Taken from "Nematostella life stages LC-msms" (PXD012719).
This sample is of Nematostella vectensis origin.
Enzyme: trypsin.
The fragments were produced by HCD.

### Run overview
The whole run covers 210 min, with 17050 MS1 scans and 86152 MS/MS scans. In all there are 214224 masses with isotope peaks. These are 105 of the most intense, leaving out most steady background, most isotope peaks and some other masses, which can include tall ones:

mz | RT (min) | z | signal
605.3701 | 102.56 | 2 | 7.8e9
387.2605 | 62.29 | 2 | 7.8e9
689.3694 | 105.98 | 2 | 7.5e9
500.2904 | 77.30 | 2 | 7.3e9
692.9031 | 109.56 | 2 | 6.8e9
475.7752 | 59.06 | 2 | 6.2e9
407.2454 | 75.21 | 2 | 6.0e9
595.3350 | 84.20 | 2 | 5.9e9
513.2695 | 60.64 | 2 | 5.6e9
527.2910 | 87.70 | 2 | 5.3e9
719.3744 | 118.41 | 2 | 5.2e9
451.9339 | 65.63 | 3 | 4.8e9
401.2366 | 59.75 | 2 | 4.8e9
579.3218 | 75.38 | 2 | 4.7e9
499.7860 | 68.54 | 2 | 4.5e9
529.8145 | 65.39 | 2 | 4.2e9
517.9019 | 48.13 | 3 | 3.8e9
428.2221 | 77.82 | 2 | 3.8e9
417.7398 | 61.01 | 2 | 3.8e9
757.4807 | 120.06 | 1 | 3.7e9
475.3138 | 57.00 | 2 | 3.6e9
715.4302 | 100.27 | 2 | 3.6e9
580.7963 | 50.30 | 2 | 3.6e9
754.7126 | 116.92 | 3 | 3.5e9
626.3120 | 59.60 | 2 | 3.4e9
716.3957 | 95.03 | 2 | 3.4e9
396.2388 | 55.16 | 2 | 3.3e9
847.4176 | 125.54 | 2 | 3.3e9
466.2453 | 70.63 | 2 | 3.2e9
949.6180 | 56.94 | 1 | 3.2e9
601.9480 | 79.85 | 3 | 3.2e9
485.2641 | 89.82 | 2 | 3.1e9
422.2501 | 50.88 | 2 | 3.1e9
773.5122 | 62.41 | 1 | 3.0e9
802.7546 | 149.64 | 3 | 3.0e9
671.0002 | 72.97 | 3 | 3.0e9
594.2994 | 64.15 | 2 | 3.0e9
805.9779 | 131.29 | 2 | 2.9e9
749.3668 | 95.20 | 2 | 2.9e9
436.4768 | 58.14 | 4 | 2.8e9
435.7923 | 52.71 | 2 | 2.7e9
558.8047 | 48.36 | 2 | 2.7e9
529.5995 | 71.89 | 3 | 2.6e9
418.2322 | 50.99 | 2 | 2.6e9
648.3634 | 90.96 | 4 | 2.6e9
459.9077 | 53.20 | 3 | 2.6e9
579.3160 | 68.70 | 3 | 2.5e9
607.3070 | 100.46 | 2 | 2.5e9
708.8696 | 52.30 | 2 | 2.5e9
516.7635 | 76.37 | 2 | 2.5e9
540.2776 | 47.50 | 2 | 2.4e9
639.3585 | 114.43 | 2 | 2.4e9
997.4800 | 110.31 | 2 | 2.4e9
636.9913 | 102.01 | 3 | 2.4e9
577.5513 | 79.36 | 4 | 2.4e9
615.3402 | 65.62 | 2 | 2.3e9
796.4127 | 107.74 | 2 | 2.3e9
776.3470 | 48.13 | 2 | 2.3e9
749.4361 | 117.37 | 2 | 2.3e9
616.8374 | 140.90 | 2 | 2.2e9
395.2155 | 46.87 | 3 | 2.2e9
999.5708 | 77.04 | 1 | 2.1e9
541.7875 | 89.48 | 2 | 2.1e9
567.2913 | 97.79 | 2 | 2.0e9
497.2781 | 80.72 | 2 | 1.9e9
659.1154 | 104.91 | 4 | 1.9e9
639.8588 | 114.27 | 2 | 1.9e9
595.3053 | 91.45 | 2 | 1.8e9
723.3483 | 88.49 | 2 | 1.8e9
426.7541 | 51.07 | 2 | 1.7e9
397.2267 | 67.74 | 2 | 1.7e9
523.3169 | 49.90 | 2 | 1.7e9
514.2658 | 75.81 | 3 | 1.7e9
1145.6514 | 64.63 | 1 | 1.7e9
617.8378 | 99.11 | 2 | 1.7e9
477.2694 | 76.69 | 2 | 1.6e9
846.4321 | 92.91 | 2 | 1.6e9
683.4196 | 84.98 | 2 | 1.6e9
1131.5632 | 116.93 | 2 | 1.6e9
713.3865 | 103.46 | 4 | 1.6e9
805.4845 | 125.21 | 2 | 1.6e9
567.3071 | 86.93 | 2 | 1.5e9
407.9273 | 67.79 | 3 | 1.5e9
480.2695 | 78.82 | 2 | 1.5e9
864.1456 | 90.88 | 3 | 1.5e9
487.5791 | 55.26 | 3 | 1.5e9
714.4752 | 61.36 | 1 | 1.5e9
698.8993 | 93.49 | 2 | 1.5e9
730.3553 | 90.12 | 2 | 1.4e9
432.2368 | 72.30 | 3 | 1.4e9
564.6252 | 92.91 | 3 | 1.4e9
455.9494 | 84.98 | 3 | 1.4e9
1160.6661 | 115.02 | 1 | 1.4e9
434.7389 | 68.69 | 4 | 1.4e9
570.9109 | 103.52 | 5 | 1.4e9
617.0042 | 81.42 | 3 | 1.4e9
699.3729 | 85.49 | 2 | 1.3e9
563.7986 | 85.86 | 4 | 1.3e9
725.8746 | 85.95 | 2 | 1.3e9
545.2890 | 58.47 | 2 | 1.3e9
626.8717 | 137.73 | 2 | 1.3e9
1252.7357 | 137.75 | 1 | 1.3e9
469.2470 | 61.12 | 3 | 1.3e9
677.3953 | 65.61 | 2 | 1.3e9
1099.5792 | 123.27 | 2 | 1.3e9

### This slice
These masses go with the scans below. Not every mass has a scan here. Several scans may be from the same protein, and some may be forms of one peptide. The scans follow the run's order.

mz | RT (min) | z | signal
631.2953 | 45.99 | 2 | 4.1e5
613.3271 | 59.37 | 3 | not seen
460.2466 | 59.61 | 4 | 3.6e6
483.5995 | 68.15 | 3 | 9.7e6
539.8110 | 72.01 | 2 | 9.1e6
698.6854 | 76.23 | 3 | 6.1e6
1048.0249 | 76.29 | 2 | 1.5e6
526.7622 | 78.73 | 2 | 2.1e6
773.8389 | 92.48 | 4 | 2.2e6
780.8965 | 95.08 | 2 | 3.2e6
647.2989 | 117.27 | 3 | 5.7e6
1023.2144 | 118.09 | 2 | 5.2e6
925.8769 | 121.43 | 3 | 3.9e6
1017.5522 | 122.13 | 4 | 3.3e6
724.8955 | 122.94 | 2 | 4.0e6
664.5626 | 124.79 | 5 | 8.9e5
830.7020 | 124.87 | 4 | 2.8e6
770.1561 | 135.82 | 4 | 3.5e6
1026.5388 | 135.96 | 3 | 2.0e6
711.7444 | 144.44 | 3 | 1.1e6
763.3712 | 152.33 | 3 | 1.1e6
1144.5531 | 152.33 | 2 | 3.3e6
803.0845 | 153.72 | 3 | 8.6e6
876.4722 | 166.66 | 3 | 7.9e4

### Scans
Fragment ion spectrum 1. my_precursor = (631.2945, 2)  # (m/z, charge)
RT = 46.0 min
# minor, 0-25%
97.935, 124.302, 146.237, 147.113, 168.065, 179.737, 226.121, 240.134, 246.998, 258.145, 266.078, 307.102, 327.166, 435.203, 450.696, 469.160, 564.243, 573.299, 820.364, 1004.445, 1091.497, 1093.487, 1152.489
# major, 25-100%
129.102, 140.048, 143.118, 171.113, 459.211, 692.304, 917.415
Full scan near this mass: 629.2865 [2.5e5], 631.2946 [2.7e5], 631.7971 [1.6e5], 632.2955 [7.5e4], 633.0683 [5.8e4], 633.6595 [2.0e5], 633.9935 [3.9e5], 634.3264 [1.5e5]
Likeliest peptide: GLSSPQQEC(+57.02)QK (prob. 0.99)
Source protein: AP-2 complex subunit alpha (NEMVEDRAFT_v1g236331, A7RH33)
Fragment ions: 459.211 -> y7++ | 917.415 -> y7 | 143.118 -> a2 | 171.113 -> b2 | 129.102 -> y1-H2O | 692.304 -> y5 | 258.145 -> b3 | 564.243 -> y4 | 240.134 -> b3-H2O | 327.166 -> b4-H2O | 435.203 -> y3 | 450.696 -> y7-NH3++ | 1004.445 -> y8 | 820.364 -> y6 | 147.113 -> y1

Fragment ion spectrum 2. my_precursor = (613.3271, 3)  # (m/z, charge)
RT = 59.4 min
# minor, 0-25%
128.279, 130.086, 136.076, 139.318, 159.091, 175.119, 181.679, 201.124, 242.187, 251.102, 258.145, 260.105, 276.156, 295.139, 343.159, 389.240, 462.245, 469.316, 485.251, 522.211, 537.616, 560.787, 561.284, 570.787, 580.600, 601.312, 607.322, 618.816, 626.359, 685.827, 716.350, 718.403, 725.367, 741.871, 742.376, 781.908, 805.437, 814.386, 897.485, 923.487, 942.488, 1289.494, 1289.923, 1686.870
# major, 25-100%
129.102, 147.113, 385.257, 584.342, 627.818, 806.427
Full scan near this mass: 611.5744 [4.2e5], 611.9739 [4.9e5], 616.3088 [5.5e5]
Likeliest peptide: GGIKIDPSQHSVTELEK (prob. 0.99)
Source protein: Glutamate dehydrogenase (NEMVEDRAFT_v1g243194, A7S6F3)
Fragment ions: 129.102 -> y1-H2O | 627.818 -> y11++ | 584.342 -> b6 | 147.113 -> y1 | 618.816 -> y11-H2O++ | 130.086 -> y1-NH3 | 942.488 -> y8 | 805.437 -> y7 | 389.240 -> y3 | 258.145 -> y2-H2O | 537.616 -> y14+++ | 742.376 -> y13++ isotope | 741.871 -> y13++ | 242.187 -> int(IK) | 276.156 -> y2 | 607.322 -> p-H2O+++ | 201.124 -> int(VT) | 725.367 -> b14++ | 561.284 -> b11++ isotope | 570.787 -> y10-NH3++ | 560.787 -> b11++ | 781.908 -> b15++ | 469.316 -> b5 | 601.312 -> y5-H2O | 718.403 -> y6

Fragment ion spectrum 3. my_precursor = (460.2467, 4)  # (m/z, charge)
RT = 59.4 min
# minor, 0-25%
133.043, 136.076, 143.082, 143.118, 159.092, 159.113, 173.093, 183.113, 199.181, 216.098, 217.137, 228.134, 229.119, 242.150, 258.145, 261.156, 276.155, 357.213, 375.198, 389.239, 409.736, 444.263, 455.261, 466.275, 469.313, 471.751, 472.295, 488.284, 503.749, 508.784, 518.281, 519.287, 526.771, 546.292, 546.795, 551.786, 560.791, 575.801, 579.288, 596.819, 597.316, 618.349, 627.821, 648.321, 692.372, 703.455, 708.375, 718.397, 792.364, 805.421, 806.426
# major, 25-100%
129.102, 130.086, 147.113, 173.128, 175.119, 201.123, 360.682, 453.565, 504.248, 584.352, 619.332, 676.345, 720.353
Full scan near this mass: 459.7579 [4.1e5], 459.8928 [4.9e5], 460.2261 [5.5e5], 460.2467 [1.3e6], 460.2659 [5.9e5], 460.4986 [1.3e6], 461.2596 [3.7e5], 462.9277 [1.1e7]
The same neutral mass as scan 2, at another charge and at about the same time. Recurring here: that scan's b5, b11++, y1, y2, y3, y6, y7 and y11++.
Likeliest peptide: GGIKIDPSQHSVTELEK (prob. 0.99)
Source protein: Glutamate dehydrogenase (NEMVEDRAFT_v1g243194, A7S6F3)
Fragment ions: 129.102 -> y1-H2O | 619.332 -> y5 | 147.113 -> y1 | 130.086 -> y1-NH3 | 627.821 -> y11++ | 718.397 -> y6 | 389.239 -> y3 | 560.791 -> b11++ | 357.213 -> int(KID) | 258.145 -> y2-H2O | 805.421 -> y7 | 518.281 -> y4 | 526.771 -> y9-H2O++ | 228.134 -> b3 | 471.751 -> y8++ | 551.786 -> b11-H2O++ | 276.155 -> y2 | 579.288 -> y10++ | 469.313 -> b5

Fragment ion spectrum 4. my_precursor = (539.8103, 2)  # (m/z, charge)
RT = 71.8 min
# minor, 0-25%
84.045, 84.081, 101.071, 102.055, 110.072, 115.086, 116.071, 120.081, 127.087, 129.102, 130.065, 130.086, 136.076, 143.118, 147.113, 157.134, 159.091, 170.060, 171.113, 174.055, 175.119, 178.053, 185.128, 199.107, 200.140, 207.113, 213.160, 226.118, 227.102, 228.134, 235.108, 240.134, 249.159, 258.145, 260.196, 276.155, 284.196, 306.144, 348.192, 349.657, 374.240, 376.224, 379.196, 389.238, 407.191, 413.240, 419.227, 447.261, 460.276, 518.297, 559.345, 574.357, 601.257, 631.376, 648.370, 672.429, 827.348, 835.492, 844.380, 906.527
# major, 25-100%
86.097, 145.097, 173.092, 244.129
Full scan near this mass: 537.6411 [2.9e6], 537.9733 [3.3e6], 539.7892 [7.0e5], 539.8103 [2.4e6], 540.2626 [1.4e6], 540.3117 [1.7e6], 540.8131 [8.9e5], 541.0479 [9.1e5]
Likeliest peptide: TAAYIVAIEK (prob. 0.99)
Source protein: Glutamate dehydrogenase (NEMVEDRAFT_v1g243194, A7S6F3)
Fragment ions: 145.097 -> a2 | 173.092 -> b2 | 86.097 -> Imm-L/I | 244.129 -> b3 | 136.076 -> Imm-Y | 559.345 -> y5 | 672.429 -> y6 | 906.527 -> y8 | 835.492 -> y7 | 129.102 -> y1-H2O | 460.276 -> y4 | 147.113 -> y1 | 207.113 -> int(AY-CO) | 276.155 -> y2 | 84.081 -> Imm-K-NH3 | 235.108 -> int(AY) | 389.238 -> y3 | 447.261 -> int(AYIV) | 84.045 -> Imm-E-H2O | 284.196 -> int(IVA) | 102.055 -> Imm-E | 258.145 -> y2-H2O | 130.086 -> y1-NH3 | 348.192 -> int(AYI) | 226.118 -> b3-H2O | 407.191 -> b4 | 379.196 -> a4 | 376.224 -> int(YIV) | 157.134 -> int(AI-CO) | 413.240 -> int(VAIE) | 419.227 -> int(AAYI) | 213.160 -> int(IV) | 171.113 -> int(VA) | 143.118 -> int(VA-CO) | 306.144 -> int(AAY) | 185.128 -> int(AI)

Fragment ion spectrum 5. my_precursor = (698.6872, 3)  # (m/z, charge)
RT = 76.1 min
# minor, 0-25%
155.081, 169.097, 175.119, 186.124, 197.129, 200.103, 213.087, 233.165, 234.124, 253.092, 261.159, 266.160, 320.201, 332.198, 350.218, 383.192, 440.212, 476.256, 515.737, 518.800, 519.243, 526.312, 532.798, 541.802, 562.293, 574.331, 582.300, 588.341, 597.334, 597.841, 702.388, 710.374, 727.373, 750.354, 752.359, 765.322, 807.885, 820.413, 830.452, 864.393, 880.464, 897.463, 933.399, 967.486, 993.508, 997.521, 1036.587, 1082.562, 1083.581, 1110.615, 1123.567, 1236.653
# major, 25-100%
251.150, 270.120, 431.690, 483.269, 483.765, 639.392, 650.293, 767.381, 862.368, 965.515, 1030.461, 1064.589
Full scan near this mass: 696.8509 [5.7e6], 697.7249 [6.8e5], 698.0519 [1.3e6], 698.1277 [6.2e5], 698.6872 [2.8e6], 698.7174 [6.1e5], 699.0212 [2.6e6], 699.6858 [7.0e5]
Likeliest peptide: KHFIGPGLDVPAPDMGTGER (prob. 0.99)
Source protein: Glutamate dehydrogenase (NEMVEDRAFT_v1g243194, A7S6F3)
Fragment ions: 1030.461 -> y10 | 862.368 -> y8 | 431.690 -> y8++ | 650.293 -> y6 | 1064.589 -> b10 | 483.269 -> b9++ | 965.515 -> b9 | 169.097 -> int(PA) | 213.087 -> int(PD) | 765.322 -> y7 | 233.165 -> int(FI-CO) | 519.243 -> y5 | 532.798 -> b10++ | 197.129 -> int(VP) | 515.737 -> y10++ | 175.119 -> y1 | 261.159 -> int(FI) | 933.399 -> y9 | 266.160 -> b2 | 526.312 -> b4 | 155.081 -> int(GP) | 1036.587 -> a10 | 383.192 -> int(PGLD)

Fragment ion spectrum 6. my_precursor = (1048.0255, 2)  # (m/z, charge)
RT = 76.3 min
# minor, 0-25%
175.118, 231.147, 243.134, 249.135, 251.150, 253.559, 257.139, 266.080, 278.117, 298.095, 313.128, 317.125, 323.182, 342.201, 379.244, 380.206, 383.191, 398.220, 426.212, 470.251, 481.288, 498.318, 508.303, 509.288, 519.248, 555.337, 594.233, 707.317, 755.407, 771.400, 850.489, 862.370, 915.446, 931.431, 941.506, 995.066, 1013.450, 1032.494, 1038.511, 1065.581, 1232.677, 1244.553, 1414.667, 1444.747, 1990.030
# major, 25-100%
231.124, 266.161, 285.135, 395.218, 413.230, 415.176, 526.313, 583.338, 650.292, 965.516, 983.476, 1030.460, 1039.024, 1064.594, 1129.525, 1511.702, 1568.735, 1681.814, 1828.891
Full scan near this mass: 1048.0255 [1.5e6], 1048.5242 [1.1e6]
Likeliest peptide: KHFIGPGLDVPAPDMGTGER picked at isotope +1 (prob. 0.99)
Source protein: Glutamate dehydrogenase (NEMVEDRAFT_v1g243194, A7S6F3)
Fragment ions: 650.292 -> y6 | 1568.735 -> y16 | 1030.460 -> y10 | 1129.525 -> y11 | 1511.702 -> y15 | 266.161 -> b2 | 526.313 -> b4 | 1681.814 -> y17 | 285.135 -> int(HF) | 413.230 -> b3 | 983.476 -> y19++ | 1828.891 -> y18 | 583.338 -> b5 | 1064.594 -> b10 | 1039.024 -> p-NH3++ | 395.218 -> b3-H2O | 965.516 -> b9 | 862.370 -> y8 | 1244.553 -> y12 | 257.139 -> int(HF-CO) | 175.118 -> y1 | 508.303 -> b4-H2O | 519.248 -> y5 | 1038.511 -> p-H2O++ | 383.191 -> int(PGLD) | 398.220 -> int(HFI) | 850.489 -> b8 | 1444.747 -> b14 | 1232.677 -> b12 | 249.135 -> b2-NH3 | 1414.667 -> y14 | 509.288 -> b4-NH3 | 555.337 -> a5 | 498.318 -> a4

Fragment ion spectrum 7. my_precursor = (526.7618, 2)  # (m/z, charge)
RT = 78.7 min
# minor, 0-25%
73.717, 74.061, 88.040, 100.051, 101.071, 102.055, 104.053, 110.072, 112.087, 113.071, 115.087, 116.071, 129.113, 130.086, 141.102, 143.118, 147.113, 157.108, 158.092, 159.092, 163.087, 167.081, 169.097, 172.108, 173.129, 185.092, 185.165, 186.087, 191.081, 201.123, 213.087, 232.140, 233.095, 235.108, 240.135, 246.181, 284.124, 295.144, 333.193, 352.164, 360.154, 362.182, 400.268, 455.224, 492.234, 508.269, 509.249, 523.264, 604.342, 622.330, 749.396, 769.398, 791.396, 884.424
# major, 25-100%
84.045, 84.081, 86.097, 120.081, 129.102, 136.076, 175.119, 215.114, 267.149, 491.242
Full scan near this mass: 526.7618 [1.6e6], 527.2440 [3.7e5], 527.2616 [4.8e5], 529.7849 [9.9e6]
Likeliest peptide: APDFVNSFR (prob. 0.99)
Source protein: EF-hand domain-containing protein (NEMVEDRAFT_v1g160342, A7RM01)
Fragment ions: 120.081 -> Imm-F | 175.119 -> y1 | 491.242 -> y8++ | 158.092 -> y1-NH3 | 141.102 -> a2 | 112.087 -> Imm-R-NH3 | 884.424 -> y7 | 523.264 -> y4 | 769.398 -> y6 | 622.330 -> y5 | 169.097 -> b2 | 284.124 -> b3 | 360.154 -> int(PDF) | 157.108 -> y1-H2O | 129.113 -> Imm-R | 88.040 -> Imm-D

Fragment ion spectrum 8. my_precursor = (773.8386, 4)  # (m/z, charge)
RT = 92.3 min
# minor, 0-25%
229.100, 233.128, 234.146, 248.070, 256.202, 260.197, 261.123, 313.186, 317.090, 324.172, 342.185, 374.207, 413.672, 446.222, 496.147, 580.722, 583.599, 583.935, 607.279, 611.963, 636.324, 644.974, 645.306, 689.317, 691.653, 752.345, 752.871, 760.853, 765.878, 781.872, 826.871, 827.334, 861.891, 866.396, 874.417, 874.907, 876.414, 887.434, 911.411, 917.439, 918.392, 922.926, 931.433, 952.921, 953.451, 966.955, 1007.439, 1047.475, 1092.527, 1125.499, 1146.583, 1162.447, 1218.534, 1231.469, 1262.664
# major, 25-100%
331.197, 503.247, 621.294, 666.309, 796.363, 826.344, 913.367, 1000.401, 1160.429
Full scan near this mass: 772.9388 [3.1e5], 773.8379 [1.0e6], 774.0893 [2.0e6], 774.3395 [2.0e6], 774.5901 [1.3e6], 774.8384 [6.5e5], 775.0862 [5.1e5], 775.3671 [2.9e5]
Likeliest peptide: LPMPYIGDELHHTGWNAC(+57.02)SSC(+57.02)YGDPSK (prob. 0.99)
Source protein: Methanethiol oxidase (NEMVEDRAFT_v1g105540, A7S5L3)
Fragment ions: 331.197 -> y3 | 1000.401 -> y9 | 666.309 -> y6 | 913.367 -> y8 | 826.344 -> y7 | 503.247 -> y5 | 1160.429 -> y10 | 621.294 -> b16+++ | 966.955 -> b17++ | 931.433 -> b16++ | 645.306 -> b17+++ isotope | 261.123 -> int(PY) | 229.100 -> int(PM) | 324.172 -> b3-H2O | 234.146 -> y2 | 644.974 -> b17+++ | 233.128 -> int(PY-CO) | 313.186 -> y3-H2O | 342.185 -> b3 | 248.070 -> int(C(+57.02)S) | 374.207 -> int(PYI) | 1125.499 -> b20-NH3++ | 446.222 -> y4 | 887.434 -> b8 | 496.147 -> int(C(+57.02)YGD) | 1231.469 -> y11 | 413.672 -> y7++ | 874.417 -> b15++ | 922.926 -> b16-NH3++ | 752.871 -> b13++ | 580.722 -> y10++

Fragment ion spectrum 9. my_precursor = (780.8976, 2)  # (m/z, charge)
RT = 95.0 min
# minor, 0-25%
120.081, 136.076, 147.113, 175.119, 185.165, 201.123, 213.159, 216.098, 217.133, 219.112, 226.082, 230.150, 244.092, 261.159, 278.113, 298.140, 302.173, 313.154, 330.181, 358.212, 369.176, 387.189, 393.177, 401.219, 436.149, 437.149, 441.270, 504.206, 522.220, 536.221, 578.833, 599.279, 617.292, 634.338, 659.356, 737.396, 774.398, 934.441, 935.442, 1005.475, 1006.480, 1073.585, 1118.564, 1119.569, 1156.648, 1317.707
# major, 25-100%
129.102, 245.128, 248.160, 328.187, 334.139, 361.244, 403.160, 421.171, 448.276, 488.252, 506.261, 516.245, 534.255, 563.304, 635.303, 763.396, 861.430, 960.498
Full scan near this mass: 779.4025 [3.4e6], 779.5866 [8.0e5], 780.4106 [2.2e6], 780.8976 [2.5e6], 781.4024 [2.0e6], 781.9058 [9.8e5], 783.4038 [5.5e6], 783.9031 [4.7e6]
Likeliest peptide: NEPFIVSGGDDGILK (prob. 0.90)
Source protein: Glutamate-rich WD repeat-containing protein 1 (NEMVEDRAFT_v1g124120, A7SMS9)
Fragment ions: 960.498 -> y10 | 861.430 -> y9 | 129.102 -> y1-H2O | 120.081 -> Imm-F | 1073.585 -> y11 | 147.113 -> y1 | 216.098 -> a2 | 659.356 -> y13++ | 774.398 -> y8 | 244.092 -> b2 | 1317.707 -> y13 | 226.082 -> b2-H2O

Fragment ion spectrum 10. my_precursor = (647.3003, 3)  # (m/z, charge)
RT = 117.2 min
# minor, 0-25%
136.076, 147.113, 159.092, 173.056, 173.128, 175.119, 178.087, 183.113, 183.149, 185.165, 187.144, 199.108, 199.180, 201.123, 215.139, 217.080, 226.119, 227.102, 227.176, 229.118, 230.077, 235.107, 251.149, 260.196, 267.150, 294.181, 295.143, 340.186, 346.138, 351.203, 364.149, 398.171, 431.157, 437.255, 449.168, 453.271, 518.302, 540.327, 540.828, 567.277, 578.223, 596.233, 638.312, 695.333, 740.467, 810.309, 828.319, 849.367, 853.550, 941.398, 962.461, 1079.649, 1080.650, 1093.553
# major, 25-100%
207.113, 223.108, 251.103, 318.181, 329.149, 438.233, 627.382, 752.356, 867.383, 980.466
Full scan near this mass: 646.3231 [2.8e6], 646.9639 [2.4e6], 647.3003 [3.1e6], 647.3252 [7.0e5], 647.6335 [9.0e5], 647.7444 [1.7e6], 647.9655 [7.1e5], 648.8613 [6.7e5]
Likeliest peptide: none found

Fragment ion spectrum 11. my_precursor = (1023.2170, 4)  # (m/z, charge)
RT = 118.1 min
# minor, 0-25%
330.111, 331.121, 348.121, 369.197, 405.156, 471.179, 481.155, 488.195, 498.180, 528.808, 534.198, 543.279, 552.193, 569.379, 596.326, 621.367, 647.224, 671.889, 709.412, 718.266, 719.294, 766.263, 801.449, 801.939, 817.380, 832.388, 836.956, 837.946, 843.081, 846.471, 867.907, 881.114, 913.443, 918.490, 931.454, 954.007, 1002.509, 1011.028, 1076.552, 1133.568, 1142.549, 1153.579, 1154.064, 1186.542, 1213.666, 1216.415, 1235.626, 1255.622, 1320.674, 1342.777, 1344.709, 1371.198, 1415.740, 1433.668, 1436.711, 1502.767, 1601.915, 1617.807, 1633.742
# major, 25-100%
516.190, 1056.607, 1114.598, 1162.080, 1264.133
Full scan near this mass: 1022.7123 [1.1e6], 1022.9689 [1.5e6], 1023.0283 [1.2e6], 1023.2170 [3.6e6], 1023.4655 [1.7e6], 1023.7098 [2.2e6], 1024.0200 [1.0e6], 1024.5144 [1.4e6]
Likeliest peptide: EMSWMADSYDMTLGFGNMNAYAC(+57.02)VTGKPIHLGGIHGR picked at isotope +2 (prob. 0.99)
Source protein: Glutamate dehydrogenase (NEMVEDRAFT_v1g243194, A7S6F3)
Fragment ions: 1264.133 -> y24++ | 1162.080 -> y22++ | 1056.607 -> y10 | 516.190 -> b4-H2O | 1011.028 -> y19++ | 1320.674 -> y25++ | 918.490 -> y17++ | 1235.626 -> y23++ | 330.111 -> b3-H2O | 836.956 -> y16++ | 801.449 -> y15++ | 954.007 -> y18++ | 1076.552 -> y20++ | 1371.198 -> y26++ | 596.326 -> y6 | 1133.568 -> y21++ | 1255.622 -> y24-NH3++ | 348.121 -> b3 | 846.471 -> y8 | 647.224 -> b5-H2O | 1002.509 -> y19-NH3++ | 671.889 -> y13++ | 534.198 -> b4 | 718.266 -> b6-H2O | 709.412 -> y7 | 1153.579 -> y22-NH3++ | 528.808 -> y10++ | 1216.415 -> b10 | 481.155 -> int(DSYD) | 1342.777 -> y13 | 405.156 -> int(MSW) | 621.367 -> y12++ | 843.081 -> y24+++ | 369.197 -> y3 | 1436.711 -> y27++

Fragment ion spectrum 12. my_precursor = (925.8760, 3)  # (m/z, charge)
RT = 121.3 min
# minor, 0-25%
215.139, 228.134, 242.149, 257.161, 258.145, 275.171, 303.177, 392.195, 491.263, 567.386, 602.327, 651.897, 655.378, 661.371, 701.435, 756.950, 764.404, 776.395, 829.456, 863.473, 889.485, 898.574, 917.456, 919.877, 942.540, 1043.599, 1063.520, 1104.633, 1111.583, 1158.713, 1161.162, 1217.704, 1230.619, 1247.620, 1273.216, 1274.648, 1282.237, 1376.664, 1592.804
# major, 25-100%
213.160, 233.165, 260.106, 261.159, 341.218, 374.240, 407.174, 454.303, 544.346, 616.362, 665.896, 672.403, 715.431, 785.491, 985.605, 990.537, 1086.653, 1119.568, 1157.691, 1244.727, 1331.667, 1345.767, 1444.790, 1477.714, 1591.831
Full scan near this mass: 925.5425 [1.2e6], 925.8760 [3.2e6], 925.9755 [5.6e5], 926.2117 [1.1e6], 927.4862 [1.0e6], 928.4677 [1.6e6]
Likeliest peptide: IVQLLNDKHLGVVTSATSLIQGLVQK picked at isotope +1 (prob. 0.99)
Source protein: AP-2 complex subunit alpha (NEMVEDRAFT_v1g236331, A7RH33)
Fragment ions: 341.218 -> b3 | 1086.653 -> y10 | 1345.767 -> y13 | 665.896 -> b12++ | 544.346 -> y5 | 454.303 -> b4 | 213.160 -> b2 | 985.605 -> y9 | 785.491 -> y7 | 1244.727 -> y12 | 672.403 -> y6 | 1157.691 -> y11 | 374.240 -> y3 | 616.362 -> b11++ | 715.431 -> b13++ | 228.134 -> int(VQ) | 898.574 -> y8 | 1217.704 -> y23++ | 275.171 -> y2 | 1043.599 -> b9-H2O | 567.386 -> b5 | 1161.162 -> y22++ | 756.950 -> b14-H2O++ | 258.145 -> y2-NH3 | 257.161 -> y2-H2O | 655.378 -> y6-NH3 | 1273.216 -> y24-NH3++ | 242.149 -> int(QL)

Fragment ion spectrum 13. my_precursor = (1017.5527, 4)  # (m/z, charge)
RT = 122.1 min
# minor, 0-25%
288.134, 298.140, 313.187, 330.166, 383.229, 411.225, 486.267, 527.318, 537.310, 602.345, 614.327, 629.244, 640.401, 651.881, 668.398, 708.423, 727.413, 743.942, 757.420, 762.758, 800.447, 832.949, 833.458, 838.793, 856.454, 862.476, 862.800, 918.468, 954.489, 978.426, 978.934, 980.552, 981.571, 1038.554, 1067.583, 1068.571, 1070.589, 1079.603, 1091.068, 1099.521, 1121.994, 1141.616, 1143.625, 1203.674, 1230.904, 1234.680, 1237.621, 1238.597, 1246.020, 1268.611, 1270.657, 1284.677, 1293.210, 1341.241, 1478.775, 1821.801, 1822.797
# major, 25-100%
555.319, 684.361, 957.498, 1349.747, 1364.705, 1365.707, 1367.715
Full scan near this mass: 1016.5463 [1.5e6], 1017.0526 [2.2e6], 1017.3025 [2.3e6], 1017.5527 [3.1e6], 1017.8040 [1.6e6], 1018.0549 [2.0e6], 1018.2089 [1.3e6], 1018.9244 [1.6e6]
Likeliest peptide: unassigned

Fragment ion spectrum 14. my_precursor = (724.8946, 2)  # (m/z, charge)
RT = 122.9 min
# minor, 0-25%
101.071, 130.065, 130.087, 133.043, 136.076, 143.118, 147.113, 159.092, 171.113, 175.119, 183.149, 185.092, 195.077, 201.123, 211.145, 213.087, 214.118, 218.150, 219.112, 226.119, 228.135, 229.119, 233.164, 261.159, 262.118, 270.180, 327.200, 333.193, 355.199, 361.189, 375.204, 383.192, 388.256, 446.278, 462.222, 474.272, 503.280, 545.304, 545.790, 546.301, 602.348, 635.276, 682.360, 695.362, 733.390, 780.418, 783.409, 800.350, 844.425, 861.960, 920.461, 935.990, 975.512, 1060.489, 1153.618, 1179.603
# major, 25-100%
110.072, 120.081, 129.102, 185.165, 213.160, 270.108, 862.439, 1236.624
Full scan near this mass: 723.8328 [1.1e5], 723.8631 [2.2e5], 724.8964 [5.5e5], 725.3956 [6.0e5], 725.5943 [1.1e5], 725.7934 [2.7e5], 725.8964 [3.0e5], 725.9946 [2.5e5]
Likeliest peptide: IVGGFIEMVDGLAK (prob. 0.99)
Source protein: Intraflagellar transport protein 20 homolog (NEMVEDRAFT_v1g244762, A7SER9)
Fragment ions: 185.165 -> a2 | 1236.624 -> y12 | 120.081 -> Imm-F | 862.439 -> y8 | 213.160 -> b2 | 129.102 -> y1-H2O | 388.256 -> y4 | 975.512 -> y9 | 503.280 -> y5 | 262.118 -> int(GGF) | 143.118 -> int(GL-CO) | 733.390 -> y7 | 171.113 -> int(GL) | 270.180 -> b3 | 375.204 -> int(GGFI) | 147.113 -> y1 | 201.123 -> y2-NH3 | 130.087 -> y1-NH3 | 218.150 -> y2 | 233.164 -> int(FI-CO) | 361.189 -> int(VGGF) | 446.278 -> a5 | 474.272 -> b5 | 844.425 -> y8-H2O | 327.200 -> b4 | 261.159 -> int(FI) | 1179.603 -> y11 | 214.118 -> int(VGG) | 602.348 -> y6

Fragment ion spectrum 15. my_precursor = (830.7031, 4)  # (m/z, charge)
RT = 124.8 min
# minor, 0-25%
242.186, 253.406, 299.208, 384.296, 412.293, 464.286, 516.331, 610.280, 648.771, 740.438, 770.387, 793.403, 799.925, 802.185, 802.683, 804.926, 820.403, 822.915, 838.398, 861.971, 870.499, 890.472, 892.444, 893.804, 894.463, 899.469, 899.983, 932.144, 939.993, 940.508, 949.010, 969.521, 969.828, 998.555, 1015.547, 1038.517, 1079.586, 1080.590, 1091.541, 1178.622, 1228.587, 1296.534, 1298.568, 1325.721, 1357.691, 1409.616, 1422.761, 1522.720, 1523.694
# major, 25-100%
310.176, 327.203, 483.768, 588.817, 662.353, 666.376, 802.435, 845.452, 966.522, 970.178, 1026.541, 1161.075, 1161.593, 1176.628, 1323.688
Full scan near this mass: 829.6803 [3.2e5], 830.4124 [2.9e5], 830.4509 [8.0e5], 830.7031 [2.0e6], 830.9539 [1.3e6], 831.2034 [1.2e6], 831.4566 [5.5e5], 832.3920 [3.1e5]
Likeliest peptide: IKGILDVMKPC(+57.02)QDVLSVVFPIKLDNGEYK picked at isotope +1 (prob. 0.98)
Source protein: Glutamate dehydrogenase (NEMVEDRAFT_v1g243194, A7S6F3)
Fragment ions: 1176.628 -> y10 | 802.435 -> y28++++ isotope | 1026.541 -> y27+++ | 588.817 -> y10++ | 1323.688 -> y11 | 1161.075 -> y20++ | 310.176 -> y2 | 662.353 -> y11++ | 802.683 -> y28++++ 2nd isotope | 610.280 -> y5 | 242.186 -> b2 | 838.398 -> y7 | 949.010 -> b17++ | 1422.761 -> y12 | 998.555 -> b18++ | 893.804 -> y23+++ | 969.828 -> y25+++ | 932.144 -> y24+++ | 299.208 -> b3 | 940.508 -> b17-NH3++ | 870.499 -> b8 | 802.185 -> y28++++ | 1080.590 -> y9 isotope | 384.296 -> a4 | 890.472 -> b16-H2O++ | 1079.586 -> y9 | 412.293 -> b4 | 804.926 -> y14++ | 899.469 -> b16++

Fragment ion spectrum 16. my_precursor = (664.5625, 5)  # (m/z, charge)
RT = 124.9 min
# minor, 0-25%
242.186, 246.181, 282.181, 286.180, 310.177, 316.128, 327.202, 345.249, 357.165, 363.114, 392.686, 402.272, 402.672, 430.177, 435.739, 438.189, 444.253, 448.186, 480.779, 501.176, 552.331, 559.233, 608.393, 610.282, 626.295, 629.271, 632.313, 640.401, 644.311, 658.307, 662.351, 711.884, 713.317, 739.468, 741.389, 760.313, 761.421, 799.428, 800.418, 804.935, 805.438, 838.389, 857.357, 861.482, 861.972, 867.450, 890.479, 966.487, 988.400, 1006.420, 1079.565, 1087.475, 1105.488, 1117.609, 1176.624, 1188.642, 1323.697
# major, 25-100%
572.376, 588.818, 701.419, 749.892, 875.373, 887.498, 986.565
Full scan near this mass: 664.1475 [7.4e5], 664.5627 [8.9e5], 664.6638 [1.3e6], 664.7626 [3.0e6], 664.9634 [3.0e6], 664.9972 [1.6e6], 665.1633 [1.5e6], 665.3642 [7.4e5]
Likeliest peptide: IKGILDVMKPC(+57.02)QDVLSVVFPIKLDNGEYK (prob. 0.99)
Source protein: Glutamate dehydrogenase (NEMVEDRAFT_v1g243194, A7S6F3)
Fragment ions: 588.818 -> y10++ | 749.892 -> b13++ | 805.438 -> y14++ isotope | 662.351 -> y11++ | 804.935 -> y14++ | 1176.624 -> y10 | 711.884 -> y12++ | 861.482 -> y15++ | 799.428 -> b14++ | 966.487 -> y8 | 310.177 -> y2 | 761.421 -> y13++ | 838.389 -> y7 | 501.176 -> int(PC(+57.02)QD) | 640.401 -> b6 | 739.468 -> b7 | 890.479 -> b16-H2O++ | 282.181 -> b3-NH3 | 741.389 -> b13-NH3++ | 610.282 -> y5 | 1323.697 -> y11 | 242.186 -> b2 | 1079.565 -> y9

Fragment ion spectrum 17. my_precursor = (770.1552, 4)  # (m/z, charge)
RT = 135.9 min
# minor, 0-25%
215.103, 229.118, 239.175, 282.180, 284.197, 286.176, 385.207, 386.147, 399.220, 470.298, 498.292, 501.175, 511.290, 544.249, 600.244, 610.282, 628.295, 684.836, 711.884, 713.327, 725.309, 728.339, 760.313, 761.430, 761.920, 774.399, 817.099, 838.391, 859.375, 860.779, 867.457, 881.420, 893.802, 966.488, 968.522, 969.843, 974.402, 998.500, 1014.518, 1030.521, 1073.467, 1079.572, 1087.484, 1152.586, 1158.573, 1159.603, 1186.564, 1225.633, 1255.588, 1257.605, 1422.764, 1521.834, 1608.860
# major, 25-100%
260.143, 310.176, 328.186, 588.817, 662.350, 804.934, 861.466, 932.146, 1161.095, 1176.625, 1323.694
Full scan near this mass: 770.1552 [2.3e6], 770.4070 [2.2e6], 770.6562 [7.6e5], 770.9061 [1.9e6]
Compared with scan 16, this peptide measures about 241.18 Da lighter. Shared peaks include that scan's y8, y9, y10, y10++, y11, y11++, y12++ and y14++. Shifted by that mass: that scan's b6 to 399.220 (b4 here), b7 to 498.292 (b5 here).
Likeliest peptide: GILDVMKPC(+57.02)QDVLSVVFPIKLDNGEYK (prob. 0.99)
Source protein: Glutamate dehydrogenase (NEMVEDRAFT_v1g243194, A7S6F3)
Fragment ions: 1176.625 -> y10 | 1161.095 -> y20++ | 588.817 -> y10++ | 1323.694 -> y11 | 662.350 -> y11++ | 310.176 -> y2 | 932.146 -> y24+++ | 804.934 -> y14++ | 260.143 -> int(MK) | 328.186 -> int(LDV) | 774.399 -> y20+++ | 610.282 -> y5 | 966.488 -> y8 | 1422.764 -> y12 | 969.843 -> y25+++ | 229.118 -> int(LD) | 838.391 -> y7 | 501.175 -> int(PC(+57.02)QD) | 817.099 -> y21+++ | 713.327 -> int(PC(+57.02)QDVL) | 860.779 -> y22+++ | 893.802 -> y23+++ | 284.197 -> b3 | 711.884 -> y12++ | 399.220 -> b4 | 600.244 -> int(PC(+57.02)QDV) | 498.292 -> b5 | 725.309 -> y6 | 1079.572 -> y9 | 1257.605 -> b11 | 215.103 -> int(DV) | 1608.860 -> y14 | 286.176 -> int(SVV) | 1014.518 -> b9 | 968.522 -> y17++ | 386.147 -> int(PC(+57.02)Q) | 470.298 -> a5 | 1159.603 -> y10-NH3 | 1521.834 -> y13 | 1152.586 -> y20-NH3++

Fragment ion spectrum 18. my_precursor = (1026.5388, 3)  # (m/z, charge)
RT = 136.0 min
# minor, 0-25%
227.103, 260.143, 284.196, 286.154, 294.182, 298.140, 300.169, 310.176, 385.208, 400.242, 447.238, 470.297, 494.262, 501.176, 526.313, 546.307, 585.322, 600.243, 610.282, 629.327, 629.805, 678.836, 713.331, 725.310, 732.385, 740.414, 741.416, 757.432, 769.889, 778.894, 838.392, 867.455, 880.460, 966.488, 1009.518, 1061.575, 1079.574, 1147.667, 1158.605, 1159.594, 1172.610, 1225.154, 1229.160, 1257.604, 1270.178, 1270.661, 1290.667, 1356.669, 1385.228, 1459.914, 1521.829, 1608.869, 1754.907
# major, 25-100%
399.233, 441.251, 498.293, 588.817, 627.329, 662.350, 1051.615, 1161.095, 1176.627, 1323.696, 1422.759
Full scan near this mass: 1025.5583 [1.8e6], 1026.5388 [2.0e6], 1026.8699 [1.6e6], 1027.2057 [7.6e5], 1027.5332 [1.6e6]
The same neutral mass as scan 17, at another charge and at about the same time. Recurring here: scan 17's y10, y10++, y11, y11++, y12, y13, y14 and y20++.
Likeliest peptide: GILDVMKPC(+57.02)QDVLSVVFPIKLDNGEYK (prob. 0.99)
Source protein: Glutamate dehydrogenase (NEMVEDRAFT_v1g243194, A7S6F3)
Fragment ions: 1176.627 -> y10 | 1323.696 -> y11 | 1161.095 -> y20++ | 498.293 -> b5 | 588.817 -> y10++ | 1422.759 -> y12 | 662.350 -> y11++ | 610.282 -> y5 | 629.327 -> b6 | 838.392 -> y7 | 769.889 -> b14-H2O++ | 310.176 -> y2 | 1608.869 -> y14 | 966.488 -> y8 | 1257.604 -> b11 | 713.331 -> int(PC(+57.02)QDVL) | 678.836 -> b12++ | 1290.667 -> y22++ | 501.176 -> int(PC(+57.02)QD) | 725.310 -> y6 | 757.432 -> b7 | 1356.669 -> b12 | 1225.154 -> y21++ | 470.297 -> a5 | 284.196 -> b3 | 260.143 -> int(MK) | 778.894 -> b14++ | 600.243 -> int(PC(+57.02)QDV) | 1158.605 -> y10-H2O | 1079.574 -> y9 | 1521.829 -> y13 | 1754.907 -> b16 | 1159.594 -> y10-NH3

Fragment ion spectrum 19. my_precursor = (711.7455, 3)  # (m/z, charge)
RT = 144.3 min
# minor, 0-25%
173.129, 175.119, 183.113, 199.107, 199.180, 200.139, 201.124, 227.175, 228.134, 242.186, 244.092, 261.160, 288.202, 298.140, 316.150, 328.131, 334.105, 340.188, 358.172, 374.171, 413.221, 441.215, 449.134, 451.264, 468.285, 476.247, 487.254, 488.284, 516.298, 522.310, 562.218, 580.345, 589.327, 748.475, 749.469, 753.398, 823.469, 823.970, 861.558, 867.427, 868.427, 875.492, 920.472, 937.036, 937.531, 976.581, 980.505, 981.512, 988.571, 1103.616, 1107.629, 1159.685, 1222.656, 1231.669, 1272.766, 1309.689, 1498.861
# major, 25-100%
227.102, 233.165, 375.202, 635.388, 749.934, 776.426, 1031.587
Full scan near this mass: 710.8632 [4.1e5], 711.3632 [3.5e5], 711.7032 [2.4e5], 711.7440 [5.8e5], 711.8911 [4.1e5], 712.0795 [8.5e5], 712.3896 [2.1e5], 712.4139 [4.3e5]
Likeliest peptide: FINLFPEIKPYIQEILR (prob. 0.90)
Source protein: AP-2 complex subunit alpha (NEMVEDRAFT_v1g236331, A7RH33)
Fragment ions: 1031.587 -> y8 | 233.165 -> a2 | 375.202 -> b3 | 749.934 -> y12++ | 227.102 -> int(PE) | 823.970 -> y13++ isotope | 261.160 -> b2 | 340.188 -> int(PEI) | 228.134 -> int(IN) | 937.531 -> y15++ isotope | 1498.861 -> y12 | 175.119 -> y1 | 823.469 -> y13++ | 1159.685 -> y9 | 200.139 -> int(IN-CO) | 242.186 -> int(IK) | 937.036 -> y15++ | 199.107 -> int(PE-CO) | 374.171 -> int(FPE) | 199.180 -> int(IL-CO) | 580.345 -> y9++ | 227.175 -> int(IL) | 488.284 -> b4 | 1272.766 -> y10 | 288.202 -> y2 | 358.172 -> b3-NH3 | 516.298 -> y8++ | 487.254 -> int(LFPE)

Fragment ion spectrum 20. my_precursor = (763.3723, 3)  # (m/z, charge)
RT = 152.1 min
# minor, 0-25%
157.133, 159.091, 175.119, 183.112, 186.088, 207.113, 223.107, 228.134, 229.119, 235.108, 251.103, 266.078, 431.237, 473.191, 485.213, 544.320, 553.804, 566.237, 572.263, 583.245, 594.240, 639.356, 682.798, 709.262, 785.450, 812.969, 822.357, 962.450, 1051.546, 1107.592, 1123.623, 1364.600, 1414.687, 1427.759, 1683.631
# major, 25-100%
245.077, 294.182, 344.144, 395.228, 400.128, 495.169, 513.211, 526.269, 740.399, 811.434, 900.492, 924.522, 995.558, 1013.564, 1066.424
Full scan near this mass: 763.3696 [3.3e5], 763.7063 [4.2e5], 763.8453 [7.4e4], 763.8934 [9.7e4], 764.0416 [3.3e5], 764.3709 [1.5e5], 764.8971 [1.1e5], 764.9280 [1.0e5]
Likeliest peptide: YSEDVDIDEVQALATLMTFK (prob. 0.99)
Source protein: Glutamate dehydrogenase (NEMVEDRAFT_v1g243194, A7S6F3)
Fragment ions: 811.434 -> y7 | 995.558 -> y9 | 740.399 -> y6 | 924.522 -> y8 | 245.077 -> int(ED) | 1066.424 -> b9 | 395.228 -> y3 | 526.269 -> y4 | 344.144 -> int(EDV) | 294.182 -> y2 | 495.169 -> b4 | 1123.623 -> y10 | 228.134 -> int(VQ) | 639.356 -> y5 | 822.357 -> b7 | 709.262 -> b6 | 553.804 -> y10-NH3++ | 594.240 -> b5 | 473.191 -> int(DIDE) | 229.119 -> int(DI) | 223.107 -> a2 | 251.103 -> b2 | 1364.600 -> b12

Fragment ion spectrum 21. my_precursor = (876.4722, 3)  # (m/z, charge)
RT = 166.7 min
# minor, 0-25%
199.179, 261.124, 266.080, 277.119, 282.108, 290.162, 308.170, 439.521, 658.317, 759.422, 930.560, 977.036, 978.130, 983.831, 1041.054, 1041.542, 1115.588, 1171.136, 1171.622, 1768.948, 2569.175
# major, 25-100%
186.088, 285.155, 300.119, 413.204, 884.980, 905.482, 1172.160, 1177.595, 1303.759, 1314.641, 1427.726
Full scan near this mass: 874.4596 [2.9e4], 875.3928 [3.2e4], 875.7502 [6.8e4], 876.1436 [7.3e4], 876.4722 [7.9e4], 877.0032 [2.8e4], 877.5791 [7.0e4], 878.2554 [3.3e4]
Likeliest peptide: NAVLFEAIN(+0.98)LIIHMDSDQSLLIR picked at isotope +1 (prob. 0.90)
Source protein: AP-2 complex subunit alpha (NEMVEDRAFT_v1g236331, A7RH33)
Fragment ions: 285.155 -> b3 | 1314.641 -> y11 | 1427.726 -> y12 | 1177.595 -> y10 | 186.088 -> b2 | 884.980 -> y15++ | 1041.542 -> y18++ | 1171.622 -> y20++ | 1768.948 -> y15 | 977.036 -> y17++ | 277.119 -> int(FE)

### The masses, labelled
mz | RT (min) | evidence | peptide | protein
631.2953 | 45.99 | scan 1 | GLSSPQQEC(+57.02)QK | AP-2 complex subunit alpha (A7RH33)
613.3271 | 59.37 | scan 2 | GGIKIDPSQHSVTELEK | Glutamate dehydrogenase (A7S6F3)
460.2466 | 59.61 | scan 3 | GGIKIDPSQHSVTELEK | Glutamate dehydrogenase (A7S6F3)
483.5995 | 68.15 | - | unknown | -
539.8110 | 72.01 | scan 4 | TAAYIVAIEK | Glutamate dehydrogenase (A7S6F3)
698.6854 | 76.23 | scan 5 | KHFIGPGLDVPAPDMGTGER | Glutamate dehydrogenase (A7S6F3)
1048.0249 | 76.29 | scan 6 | KHFIGPGLDVPAPDMGTGER picked at isotope +1 | Glutamate dehydrogenase (A7S6F3)
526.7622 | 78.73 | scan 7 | APDFVNSFR | EF-hand domain-containing protein (A7RM01)
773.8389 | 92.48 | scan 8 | LPMPYIGDELHHTGWNAC(+57.02)SSC(+57.02)YGDPSK | Methanethiol oxidase (A7S5L3)
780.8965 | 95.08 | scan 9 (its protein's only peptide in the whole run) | NEPFIVSGGDDGILK | Glutamate-rich WD repeat-containing protein 1 (A7SMS9) (rests on one peptide)
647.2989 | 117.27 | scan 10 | unknown | -
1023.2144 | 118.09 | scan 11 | EMSWMADSYDMTLGFGNMNAYAC(+57.02)VTGKPIHLGGIHGR picked at isotope +2 | Glutamate dehydrogenase (A7S6F3)
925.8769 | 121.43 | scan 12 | IVQLLNDKHLGVVTSATSLIQGLVQK picked at isotope +1 | AP-2 complex subunit alpha (A7RH33)
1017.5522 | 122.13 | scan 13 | unknown | -
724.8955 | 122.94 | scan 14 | IVGGFIEMVDGLAK | Intraflagellar transport protein 20 homolog (A7SER9)
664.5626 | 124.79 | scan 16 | IKGILDVMKPC(+57.02)QDVLSVVFPIKLDNGEYK | Glutamate dehydrogenase (A7S6F3)
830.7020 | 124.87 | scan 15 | IKGILDVMKPC(+57.02)QDVLSVVFPIKLDNGEYK picked at isotope +1 | Glutamate dehydrogenase (A7S6F3)
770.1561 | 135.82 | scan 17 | GILDVMKPC(+57.02)QDVLSVVFPIKLDNGEYK | Glutamate dehydrogenase (A7S6F3)
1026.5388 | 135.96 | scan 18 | GILDVMKPC(+57.02)QDVLSVVFPIKLDNGEYK | Glutamate dehydrogenase (A7S6F3)
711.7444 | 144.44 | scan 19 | FINLFPEIKPYIQEILR | AP-2 complex subunit alpha (A7RH33)
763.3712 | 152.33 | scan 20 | YSEDVDIDEVQALATLMTFK | Glutamate dehydrogenase (A7S6F3)
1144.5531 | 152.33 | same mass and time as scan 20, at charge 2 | YSEDVDIDEVQALATLMTFK | Glutamate dehydrogenase (A7S6F3)
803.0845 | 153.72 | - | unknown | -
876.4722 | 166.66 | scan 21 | NAVLFEAIN(+0.98)LIIHMDSDQSLLIR picked at isotope +1 | AP-2 complex subunit alpha (A7RH33)

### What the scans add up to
- Scans 1, 12, 19 and 21: 4 peptides of AP-2 complex subunit alpha (NEMVEDRAFT_v1g236331, A7RH33). These scans cover residues 191-216, 306-328, 547-563 and 846-856 of its 943 residues.
- Scans 2, 3, 4, 5, 6, 11, 15, 16, 17, 18 and 20: 7 peptides of Glutamate dehydrogenase (NEMVEDRAFT_v1g243194, A7S6F3). These scans cover residues 85-113, 135-154, 167-183, 195-251 and 518-527 of its 540 residues.